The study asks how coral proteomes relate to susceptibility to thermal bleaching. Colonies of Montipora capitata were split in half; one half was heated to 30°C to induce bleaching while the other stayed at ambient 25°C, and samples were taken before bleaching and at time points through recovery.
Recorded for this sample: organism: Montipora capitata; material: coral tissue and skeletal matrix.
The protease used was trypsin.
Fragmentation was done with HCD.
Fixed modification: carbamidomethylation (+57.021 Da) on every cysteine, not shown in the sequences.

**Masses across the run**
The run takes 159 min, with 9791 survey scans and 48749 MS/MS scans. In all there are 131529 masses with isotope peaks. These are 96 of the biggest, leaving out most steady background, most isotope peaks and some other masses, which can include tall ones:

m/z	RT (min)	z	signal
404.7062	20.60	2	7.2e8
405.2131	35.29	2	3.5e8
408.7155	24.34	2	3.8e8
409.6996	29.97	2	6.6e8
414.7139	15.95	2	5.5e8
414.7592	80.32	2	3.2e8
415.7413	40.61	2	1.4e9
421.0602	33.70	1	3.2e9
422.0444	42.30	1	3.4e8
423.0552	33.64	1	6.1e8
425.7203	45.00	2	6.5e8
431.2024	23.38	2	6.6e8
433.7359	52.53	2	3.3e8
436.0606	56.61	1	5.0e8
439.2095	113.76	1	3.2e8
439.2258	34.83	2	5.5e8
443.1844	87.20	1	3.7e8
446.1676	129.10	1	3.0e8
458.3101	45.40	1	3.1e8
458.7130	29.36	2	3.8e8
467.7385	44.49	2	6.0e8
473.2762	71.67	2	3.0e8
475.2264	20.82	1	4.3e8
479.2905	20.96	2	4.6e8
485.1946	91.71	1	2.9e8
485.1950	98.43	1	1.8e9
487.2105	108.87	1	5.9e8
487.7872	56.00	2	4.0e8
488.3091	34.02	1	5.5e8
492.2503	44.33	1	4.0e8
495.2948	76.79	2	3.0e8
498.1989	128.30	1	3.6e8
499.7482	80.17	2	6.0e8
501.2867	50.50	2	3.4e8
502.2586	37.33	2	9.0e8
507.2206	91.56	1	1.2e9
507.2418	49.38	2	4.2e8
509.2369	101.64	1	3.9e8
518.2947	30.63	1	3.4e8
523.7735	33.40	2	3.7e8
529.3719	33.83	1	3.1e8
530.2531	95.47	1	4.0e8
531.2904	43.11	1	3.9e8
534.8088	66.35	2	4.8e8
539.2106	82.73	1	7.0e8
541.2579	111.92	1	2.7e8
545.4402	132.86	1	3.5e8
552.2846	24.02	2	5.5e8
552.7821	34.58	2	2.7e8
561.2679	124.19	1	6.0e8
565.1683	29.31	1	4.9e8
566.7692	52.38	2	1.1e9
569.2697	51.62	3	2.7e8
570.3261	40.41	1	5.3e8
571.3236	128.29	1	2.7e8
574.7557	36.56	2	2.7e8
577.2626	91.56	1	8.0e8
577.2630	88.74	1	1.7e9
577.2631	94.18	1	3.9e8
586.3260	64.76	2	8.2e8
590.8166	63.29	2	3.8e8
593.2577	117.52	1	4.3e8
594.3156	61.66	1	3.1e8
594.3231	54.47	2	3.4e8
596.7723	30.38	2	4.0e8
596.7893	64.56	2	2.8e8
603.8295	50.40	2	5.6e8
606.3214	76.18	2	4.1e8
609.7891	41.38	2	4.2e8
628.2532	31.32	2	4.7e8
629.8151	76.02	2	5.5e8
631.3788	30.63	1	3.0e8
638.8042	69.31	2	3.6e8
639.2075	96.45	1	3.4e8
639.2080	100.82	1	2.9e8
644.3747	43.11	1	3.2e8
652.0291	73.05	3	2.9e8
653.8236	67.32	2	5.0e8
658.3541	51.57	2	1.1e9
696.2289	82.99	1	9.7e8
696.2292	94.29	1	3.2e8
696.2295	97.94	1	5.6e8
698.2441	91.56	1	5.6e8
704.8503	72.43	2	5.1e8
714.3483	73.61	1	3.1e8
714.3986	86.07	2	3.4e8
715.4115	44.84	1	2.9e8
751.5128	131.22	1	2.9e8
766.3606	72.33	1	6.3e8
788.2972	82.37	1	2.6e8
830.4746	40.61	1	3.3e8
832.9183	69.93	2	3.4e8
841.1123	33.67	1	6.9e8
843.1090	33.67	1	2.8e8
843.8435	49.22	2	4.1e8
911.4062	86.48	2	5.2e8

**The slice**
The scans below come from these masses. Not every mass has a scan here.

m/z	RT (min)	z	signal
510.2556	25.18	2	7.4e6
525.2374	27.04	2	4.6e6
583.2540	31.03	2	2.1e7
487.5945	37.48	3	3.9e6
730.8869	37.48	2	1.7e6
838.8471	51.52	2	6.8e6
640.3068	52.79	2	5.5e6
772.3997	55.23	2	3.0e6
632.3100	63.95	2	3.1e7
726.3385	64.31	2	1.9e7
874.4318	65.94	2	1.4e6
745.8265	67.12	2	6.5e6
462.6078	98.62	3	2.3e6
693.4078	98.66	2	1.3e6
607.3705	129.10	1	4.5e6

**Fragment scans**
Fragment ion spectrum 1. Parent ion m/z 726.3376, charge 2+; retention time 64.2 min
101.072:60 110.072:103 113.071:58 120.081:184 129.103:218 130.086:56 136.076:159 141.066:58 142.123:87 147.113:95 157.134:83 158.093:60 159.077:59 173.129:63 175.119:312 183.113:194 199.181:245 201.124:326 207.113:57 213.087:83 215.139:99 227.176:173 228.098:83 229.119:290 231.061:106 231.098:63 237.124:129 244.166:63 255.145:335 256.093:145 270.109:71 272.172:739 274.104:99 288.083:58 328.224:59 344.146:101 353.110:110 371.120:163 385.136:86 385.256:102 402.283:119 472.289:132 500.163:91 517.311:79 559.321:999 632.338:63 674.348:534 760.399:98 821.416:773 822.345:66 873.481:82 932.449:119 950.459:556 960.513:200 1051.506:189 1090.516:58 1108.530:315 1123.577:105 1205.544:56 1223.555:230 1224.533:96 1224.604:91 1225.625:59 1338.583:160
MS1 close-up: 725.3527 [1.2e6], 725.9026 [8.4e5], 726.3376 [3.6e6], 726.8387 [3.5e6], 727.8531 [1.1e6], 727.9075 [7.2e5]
Proposed sequence: LDDGTEFDSSIPR [0.99]
Matched peaks: 120.08 imm. F; 141.07 internal GT-H2O; 158.09 y1-NH3; 159.08 internal GT; 175.12 y1; 201.12 a2; 213.09 internal TE-H2O; 229.12 b2; 231.06 internal DD; 231.10 internal TE; 255.15 y2-NH3; 256.09 internal DGT-H2O; 272.17 y2; 274.10 internal DGT; 288.08 internal DDG; 344.15 b3; 385.26 y3; 472.29 y4; 559.32 y5; 674.35 y6; 821.42 y7; 932.45 y8-H2O; 950.46 y8; 1051.51 y9; 1090.52 y10-H2O; 1108.53 y10; 1205.54 y11-H2O; 1223.56 y11; 1338.58 y12

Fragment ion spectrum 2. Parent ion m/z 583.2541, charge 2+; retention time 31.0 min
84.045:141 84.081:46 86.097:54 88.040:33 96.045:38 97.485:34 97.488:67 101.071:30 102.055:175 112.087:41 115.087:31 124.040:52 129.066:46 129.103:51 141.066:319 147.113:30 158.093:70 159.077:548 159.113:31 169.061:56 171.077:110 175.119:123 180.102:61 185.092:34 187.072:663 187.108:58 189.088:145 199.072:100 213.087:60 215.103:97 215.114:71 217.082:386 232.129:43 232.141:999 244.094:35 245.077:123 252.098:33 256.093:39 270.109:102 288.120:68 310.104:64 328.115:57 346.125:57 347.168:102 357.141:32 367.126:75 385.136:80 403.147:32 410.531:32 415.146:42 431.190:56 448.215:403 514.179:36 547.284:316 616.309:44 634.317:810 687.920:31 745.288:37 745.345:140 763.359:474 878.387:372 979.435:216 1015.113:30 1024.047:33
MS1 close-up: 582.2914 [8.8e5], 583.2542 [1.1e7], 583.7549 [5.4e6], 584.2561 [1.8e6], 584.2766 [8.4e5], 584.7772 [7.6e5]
Proposed sequence: GETDESVTDGR [0.99]
Matched peaks: 84.05 imm. E-H2O; 88.04 imm. D; 102.06 imm. E; 112.09 imm. R-NH3; 158.09 y1-NH3; 159.08 a2; 159.11 internal SV-CO; 169.06 b2-H2O; 175.12 y1; 187.07 b2; 187.11 internal SV; 189.09 internal TD-CO; 199.07 internal TD-H2O; 215.11 y2-NH3; 217.08 internal TD; 232.14 y2; 245.08 internal DE; 270.11 b3-H2O; 288.12 b3; 328.12 internal ETD-H2O; 346.13 internal ETD; 347.17 y3; 385.14 b4-H2O; 403.15 b4; 431.19 y4-NH3; 448.22 y4; 514.18 b5-H2O; 547.28 y5; 616.31 y6-H2O; 634.32 y6; 745.35 y7-H2O; 763.36 y7; 878.39 y8; 979.44 y9

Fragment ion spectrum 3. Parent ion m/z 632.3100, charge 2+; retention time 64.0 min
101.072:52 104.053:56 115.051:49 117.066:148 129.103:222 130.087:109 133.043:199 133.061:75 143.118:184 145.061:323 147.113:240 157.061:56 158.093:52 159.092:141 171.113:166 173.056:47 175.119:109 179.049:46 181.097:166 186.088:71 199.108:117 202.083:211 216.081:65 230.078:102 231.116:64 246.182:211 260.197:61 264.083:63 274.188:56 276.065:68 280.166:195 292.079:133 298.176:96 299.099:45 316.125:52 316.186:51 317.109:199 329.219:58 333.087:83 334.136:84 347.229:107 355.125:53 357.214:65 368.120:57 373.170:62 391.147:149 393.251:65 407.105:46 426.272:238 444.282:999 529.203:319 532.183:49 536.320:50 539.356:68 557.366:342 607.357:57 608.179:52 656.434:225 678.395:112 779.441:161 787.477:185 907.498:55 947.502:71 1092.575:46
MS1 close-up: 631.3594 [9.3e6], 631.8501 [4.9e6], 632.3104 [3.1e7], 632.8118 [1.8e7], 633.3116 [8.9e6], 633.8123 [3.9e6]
Proposed sequence: SGGDCMVLPTVK [0.99]
Matched peaks: 104.05 imm. M; 115.05 internal GG; 117.07 a2; 129.10 y1-H2O; 130.09 y1-NH3; 133.04 imm. C(cam); 145.06 b2; 147.11 y1; 171.11 internal PT-CO; 173.06 internal GD; 181.10 internal PT-H2O; 199.11 internal PT; 202.08 b3; 230.08 internal GGD; 231.12 internal MV; 246.18 y2; 264.08 internal CM-CO; 276.07 internal DC; 280.17 internal PTV-H2O; 292.08 internal CM; 298.18 internal PTV; 299.10 b4-H2O; 317.11 b4; 329.22 y3-H2O; 333.09 internal GDC; 347.23 y3; 391.15 internal CMV; 407.11 internal DCM; 426.27 y4-H2O; 444.28 y4; 539.36 y5-H2O; 557.37 y5; 608.18 b6; 656.43 y6; 787.48 y7; 947.50 y8

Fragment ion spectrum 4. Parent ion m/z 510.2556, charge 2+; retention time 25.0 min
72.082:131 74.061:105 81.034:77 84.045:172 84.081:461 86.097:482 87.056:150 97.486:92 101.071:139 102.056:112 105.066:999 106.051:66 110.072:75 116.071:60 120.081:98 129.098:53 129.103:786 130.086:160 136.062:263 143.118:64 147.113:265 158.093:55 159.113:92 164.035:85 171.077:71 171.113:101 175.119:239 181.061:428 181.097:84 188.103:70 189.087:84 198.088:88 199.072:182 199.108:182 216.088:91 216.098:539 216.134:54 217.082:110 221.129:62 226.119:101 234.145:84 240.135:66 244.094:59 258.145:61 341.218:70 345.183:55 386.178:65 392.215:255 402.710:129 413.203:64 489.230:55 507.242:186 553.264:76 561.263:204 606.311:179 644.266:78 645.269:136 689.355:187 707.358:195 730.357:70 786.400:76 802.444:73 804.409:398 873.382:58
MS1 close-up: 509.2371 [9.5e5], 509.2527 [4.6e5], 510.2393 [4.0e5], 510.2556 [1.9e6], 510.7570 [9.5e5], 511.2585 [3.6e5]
Proposed sequence: SQPTVDGTSK [0.99]
Matched peaks: 72.08 imm. V; 74.06 imm. T; 84.05 imm. Q-NH3; 84.08 imm. K-NH3; 101.07 imm. Q; 129.10 y1-H2O; 130.09 y1-NH3; 147.11 y1; 188.10 a2; 198.09 b2-H2O; 199.07 b2-NH3; 216.10 b2; 216.13 y2-H2O; 234.15 y2; 392.22 y4; 402.71 y8++; 413.20 internal PTVD; 489.23 y5-H2O; 507.24 y5; 606.31 y6; 707.36 y7; 786.40 y8-H2O; 804.41 y8

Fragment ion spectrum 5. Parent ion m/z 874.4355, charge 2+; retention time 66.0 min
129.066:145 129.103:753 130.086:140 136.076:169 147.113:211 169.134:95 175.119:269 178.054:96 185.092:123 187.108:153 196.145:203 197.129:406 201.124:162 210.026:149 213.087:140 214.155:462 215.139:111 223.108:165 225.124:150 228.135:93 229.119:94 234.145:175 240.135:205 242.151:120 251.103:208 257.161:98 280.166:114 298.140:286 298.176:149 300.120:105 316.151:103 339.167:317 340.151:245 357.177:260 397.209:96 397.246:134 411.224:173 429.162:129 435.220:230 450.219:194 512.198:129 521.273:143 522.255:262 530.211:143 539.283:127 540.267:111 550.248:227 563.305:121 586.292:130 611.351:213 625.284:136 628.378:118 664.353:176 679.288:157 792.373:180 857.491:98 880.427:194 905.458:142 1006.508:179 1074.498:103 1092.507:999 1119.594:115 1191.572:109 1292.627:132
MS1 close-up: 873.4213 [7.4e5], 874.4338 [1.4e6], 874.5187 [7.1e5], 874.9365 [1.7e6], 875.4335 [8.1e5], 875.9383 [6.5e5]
Proposed sequence: QIDVTVPDSETLSSEK [0.99]
Matched peaks: 129.10 y1-H2O; 130.09 y1-NH3; 147.11 y1; 214.16 a2; 225.12 b2-NH3; 242.15 b2; 280.17 internal TVP-H2O; 298.14 internal DVT-H2O; 298.18 internal TVP; 300.12 internal PDS; 316.15 internal DVT; 339.17 b3-H2O; 340.15 b3-NH3; 357.18 b3; 397.25 internal VTVP; 429.16 internal PDSE; 450.22 y4; 530.21 internal PDSET; 539.28 b5-H2O; 540.27 b5-NH3; 563.31 y5; 664.35 y6; 880.43 y8; 1074.50 y10-H2O; 1092.51 y10; 1191.57 y11; 1292.63 y12

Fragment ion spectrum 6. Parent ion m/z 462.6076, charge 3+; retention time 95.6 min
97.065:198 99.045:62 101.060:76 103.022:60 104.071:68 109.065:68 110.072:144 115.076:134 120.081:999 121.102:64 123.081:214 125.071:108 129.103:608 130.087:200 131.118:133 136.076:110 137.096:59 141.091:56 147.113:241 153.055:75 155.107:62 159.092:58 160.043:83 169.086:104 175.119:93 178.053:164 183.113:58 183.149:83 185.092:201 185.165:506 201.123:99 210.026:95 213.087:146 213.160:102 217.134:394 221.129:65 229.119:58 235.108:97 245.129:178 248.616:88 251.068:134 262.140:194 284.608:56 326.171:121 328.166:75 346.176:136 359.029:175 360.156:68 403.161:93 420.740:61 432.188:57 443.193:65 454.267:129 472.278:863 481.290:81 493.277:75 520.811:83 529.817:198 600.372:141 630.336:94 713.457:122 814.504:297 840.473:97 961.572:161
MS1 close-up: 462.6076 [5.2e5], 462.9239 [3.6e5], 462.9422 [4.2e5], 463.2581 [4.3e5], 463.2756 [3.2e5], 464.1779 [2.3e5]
Proposed sequence: VLDPFTIKPLDK [0.99]
Matched peaks: 120.08 imm. F; 129.10 y1-H2O; 130.09 y1-NH3; 147.11 y1; 185.09 internal DP-CO; 185.17 a2; 201.12 internal LD-CO; 213.09 internal DP; 213.16 b2; 217.13 internal PF-CO; 229.12 internal LD; 245.13 internal PF; 262.14 y2; 326.17 internal LDP; 328.17 internal PFT-H2O; 346.18 internal PFT; 360.16 internal DPF; 454.27 y4-H2O; 472.28 y4; 481.29 y8++; 520.81 y9-H2O++; 529.82 y9++; 600.37 y5; 713.46 y6; 814.50 y7; 961.57 y8

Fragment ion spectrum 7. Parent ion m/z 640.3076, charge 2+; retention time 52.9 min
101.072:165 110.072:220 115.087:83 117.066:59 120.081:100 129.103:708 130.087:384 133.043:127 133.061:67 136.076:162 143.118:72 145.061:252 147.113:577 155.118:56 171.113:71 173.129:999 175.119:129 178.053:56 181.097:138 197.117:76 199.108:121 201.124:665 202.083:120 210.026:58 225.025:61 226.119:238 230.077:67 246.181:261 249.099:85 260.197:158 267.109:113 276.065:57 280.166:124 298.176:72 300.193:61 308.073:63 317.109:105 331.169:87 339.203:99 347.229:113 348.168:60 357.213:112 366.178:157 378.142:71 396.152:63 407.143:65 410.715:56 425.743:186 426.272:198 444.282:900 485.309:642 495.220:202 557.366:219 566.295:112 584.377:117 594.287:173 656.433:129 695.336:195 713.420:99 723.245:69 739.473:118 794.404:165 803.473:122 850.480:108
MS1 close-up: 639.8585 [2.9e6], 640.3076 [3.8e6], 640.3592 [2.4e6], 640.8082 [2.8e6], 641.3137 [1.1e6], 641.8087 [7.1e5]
Against scan 3, the neutral mass is about 16.00 Da heavier. The peaks in common include that scan's b3, b4, y1, y2, y3, y4, y5 and y6. Shifted by that mass: that scan's y7 to 803.47.
Proposed sequence: SGGDCM(ox)VLPTVK [0.99]
Matched peaks: 117.07 a2; 129.10 y1-H2O; 130.09 y1-NH3; 133.04 imm. C(cam); 145.06 b2; 147.11 y1; 202.08 b3; 230.08 internal GGD; 246.18 y2; 280.17 internal PTV-H2O; 298.18 internal PTV; 317.11 b4; 347.23 y3; 407.14 internal CM(ox)V; 426.27 y4-H2O; 444.28 y4; 557.37 y5; 656.43 y6; 723.25 b7; 739.47 y7-CH4SO; 803.47 y7

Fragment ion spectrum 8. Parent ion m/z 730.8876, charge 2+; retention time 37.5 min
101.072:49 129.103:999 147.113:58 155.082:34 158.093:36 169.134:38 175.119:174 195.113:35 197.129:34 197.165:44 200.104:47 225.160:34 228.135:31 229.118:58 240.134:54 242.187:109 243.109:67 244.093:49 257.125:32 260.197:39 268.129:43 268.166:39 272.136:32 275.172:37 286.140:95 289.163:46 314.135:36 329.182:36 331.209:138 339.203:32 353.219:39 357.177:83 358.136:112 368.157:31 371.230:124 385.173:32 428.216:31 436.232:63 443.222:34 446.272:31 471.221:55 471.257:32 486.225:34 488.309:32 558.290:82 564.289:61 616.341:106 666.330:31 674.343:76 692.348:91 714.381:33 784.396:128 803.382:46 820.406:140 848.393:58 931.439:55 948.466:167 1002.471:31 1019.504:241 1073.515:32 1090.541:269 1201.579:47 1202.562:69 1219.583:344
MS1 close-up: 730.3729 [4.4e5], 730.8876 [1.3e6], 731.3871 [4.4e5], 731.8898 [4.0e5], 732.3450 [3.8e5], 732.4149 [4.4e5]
Proposed sequence: LKEAAQQQQFNR [0.99]
Matched peaks: 101.07 imm. Q; 158.09 y1-NH3; 175.12 y1; 200.10 internal AQ; 225.16 b2-NH3; 242.19 b2; 257.13 internal QQ; 272.14 y2-NH3; 289.16 y2; 329.18 internal KEA; 353.22 b3-H2O; 371.23 b3; 436.23 y3; 564.29 y4; 674.34 y11++; 692.35 y5; 803.38 y6-NH3; 820.41 y6; 931.44 y7-NH3; 948.47 y7; 1002.47 y8-NH3; 1019.50 y8; 1073.52 y9-NH3; 1090.54 y9; 1201.58 y10-H2O; 1202.56 y10-NH3; 1219.58 y10

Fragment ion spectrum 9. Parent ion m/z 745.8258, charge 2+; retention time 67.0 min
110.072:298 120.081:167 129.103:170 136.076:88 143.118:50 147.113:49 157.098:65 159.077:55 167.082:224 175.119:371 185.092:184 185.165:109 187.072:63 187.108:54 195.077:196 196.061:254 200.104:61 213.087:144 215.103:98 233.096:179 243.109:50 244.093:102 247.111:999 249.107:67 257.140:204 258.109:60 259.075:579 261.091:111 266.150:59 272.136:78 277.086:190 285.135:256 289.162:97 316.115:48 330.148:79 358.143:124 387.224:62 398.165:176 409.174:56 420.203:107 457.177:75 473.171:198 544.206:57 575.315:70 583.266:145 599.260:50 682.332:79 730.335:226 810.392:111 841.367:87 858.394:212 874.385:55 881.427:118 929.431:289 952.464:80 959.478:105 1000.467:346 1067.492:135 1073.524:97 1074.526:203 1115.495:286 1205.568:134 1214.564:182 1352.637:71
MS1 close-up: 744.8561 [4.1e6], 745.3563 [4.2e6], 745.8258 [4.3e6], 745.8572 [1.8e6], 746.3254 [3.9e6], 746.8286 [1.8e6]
Proposed sequence: EM(ox)VDAAQFYMNR [0.99]
Matched peaks: 120.08 imm. F; 136.08 imm. Y; 175.12 y1; 213.09 b2-CH4SO; 258.11 internal DAA; 259.08 b2-H2O; 272.14 y2-NH3; 277.09 b2; 289.16 y2; 358.14 b3-H2O; 420.20 y3; 473.17 b4-H2O; 544.21 b5-H2O; 583.27 y4; 730.34 y5; 841.37 y6-NH3; 858.39 y6; 929.43 y7; 1000.47 y8; 1115.50 y9; 1214.56 y10

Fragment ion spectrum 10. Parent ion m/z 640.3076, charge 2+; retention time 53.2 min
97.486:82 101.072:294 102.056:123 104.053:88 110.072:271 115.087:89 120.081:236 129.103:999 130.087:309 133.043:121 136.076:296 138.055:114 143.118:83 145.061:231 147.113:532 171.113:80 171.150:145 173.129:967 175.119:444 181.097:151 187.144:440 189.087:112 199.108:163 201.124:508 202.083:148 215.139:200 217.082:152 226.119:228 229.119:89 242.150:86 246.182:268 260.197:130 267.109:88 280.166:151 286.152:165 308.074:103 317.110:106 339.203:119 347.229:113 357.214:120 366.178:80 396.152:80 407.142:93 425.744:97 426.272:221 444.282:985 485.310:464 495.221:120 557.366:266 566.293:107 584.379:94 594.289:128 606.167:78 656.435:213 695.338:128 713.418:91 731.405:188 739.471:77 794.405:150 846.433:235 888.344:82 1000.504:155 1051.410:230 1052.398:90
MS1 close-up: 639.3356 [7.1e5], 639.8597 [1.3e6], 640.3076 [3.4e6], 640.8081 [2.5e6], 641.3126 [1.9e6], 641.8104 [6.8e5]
The same precursor as scan 7 and at about the same time. Recurring here: that scan's b3, b4, y1, y2, y3, y4, y5 and y6.
Proposed sequence: SGGDCM(ox)VLPTVK [0.99]
Matched peaks: 104.05 imm. M; 129.10 y1-H2O; 130.09 y1-NH3; 133.04 imm. C(cam); 145.06 b2; 147.11 y1; 202.08 b3; 246.18 y2; 317.11 b4; 347.23 y3; 407.14 internal CM(ox)V; 426.27 y4-H2O; 444.28 y4; 557.37 y5; 606.17 b6-H2O; 656.44 y6; 739.47 y7-CH4SO

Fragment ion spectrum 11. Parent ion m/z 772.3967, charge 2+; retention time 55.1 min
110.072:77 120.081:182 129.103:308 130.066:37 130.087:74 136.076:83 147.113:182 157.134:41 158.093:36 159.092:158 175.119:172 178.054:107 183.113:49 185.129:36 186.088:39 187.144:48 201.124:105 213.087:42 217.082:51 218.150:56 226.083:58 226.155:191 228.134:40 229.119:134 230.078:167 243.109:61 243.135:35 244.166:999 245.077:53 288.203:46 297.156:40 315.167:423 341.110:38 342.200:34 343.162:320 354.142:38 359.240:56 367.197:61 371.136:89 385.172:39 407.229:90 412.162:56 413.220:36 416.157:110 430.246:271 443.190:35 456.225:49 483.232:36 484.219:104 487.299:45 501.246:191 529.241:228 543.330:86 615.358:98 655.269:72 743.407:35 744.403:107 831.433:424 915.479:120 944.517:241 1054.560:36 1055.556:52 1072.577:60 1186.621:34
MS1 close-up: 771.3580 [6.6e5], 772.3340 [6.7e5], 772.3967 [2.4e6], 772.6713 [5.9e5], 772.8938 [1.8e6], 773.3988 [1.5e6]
Proposed sequence: LDENQLSEQQALR [0.90]
Matched peaks: 158.09 y1-NH3; 175.12 y1; 201.12 a2; 229.12 b2; 288.20 y2; 359.24 y3; 487.30 y4; 615.36 y5; 744.40 y6; 831.43 y7; 944.52 y8; 1054.56 y9-H2O; 1055.56 y9-NH3; 1072.58 y9; 1186.62 y10

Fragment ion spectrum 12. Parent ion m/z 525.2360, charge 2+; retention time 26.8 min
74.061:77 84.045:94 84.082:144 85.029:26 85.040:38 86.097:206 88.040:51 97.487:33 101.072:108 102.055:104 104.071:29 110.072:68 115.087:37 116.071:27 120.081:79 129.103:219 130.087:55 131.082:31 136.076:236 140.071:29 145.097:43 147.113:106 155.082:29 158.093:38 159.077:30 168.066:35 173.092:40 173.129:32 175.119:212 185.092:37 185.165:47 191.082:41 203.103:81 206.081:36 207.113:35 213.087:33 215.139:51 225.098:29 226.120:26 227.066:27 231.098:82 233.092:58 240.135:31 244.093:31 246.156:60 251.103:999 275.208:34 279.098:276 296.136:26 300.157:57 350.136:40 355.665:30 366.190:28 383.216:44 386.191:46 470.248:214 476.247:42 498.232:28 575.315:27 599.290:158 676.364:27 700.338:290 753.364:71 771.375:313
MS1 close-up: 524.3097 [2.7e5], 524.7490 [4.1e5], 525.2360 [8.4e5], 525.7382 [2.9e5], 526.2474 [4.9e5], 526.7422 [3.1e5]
Proposed sequence: DYATESHAR [0.99]
Matched peaks: 74.06 imm. T; 84.05 imm. E-H2O; 88.04 a1; 102.06 imm. E; 110.07 imm. H; 136.08 imm. Y; 145.10 internal AT-CO; 155.08 internal AT-H2O; 158.09 y1-NH3; 173.09 internal AT; 175.12 y1; 203.10 internal TE-CO; 213.09 internal TE-H2O; 225.10 internal SH; 231.10 internal TE; 246.16 y2; 251.10 a2; 279.10 b2; 296.14 internal SHA; 350.14 b3; 366.19 y3-NH3; 383.22 y3; 386.19 y7++; 470.25 y4; 599.29 y5; 700.34 y6; 753.36 y7-H2O; 771.38 y7

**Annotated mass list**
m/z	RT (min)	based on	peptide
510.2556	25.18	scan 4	SQPTVDGTSK
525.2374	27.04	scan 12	DYATESHAR
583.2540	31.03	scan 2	GETDESVTDGR
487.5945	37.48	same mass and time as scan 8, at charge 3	LKEAAQQQQFNR
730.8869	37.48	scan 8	LKEAAQQQQFNR
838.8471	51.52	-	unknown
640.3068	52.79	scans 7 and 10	SGGDCM(ox)VLPTVK
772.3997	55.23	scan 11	LDENQLSEQQALR
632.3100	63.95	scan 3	SGGDCMVLPTVK
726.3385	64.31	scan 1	LDDGTEFDSSIPR
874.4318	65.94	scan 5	QIDVTVPDSETLSSEK
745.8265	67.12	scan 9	EM(ox)VDAAQFYMNR
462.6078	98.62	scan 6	VLDPFTIKPLDK
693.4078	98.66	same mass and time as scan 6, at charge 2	VLDPFTIKPLDK
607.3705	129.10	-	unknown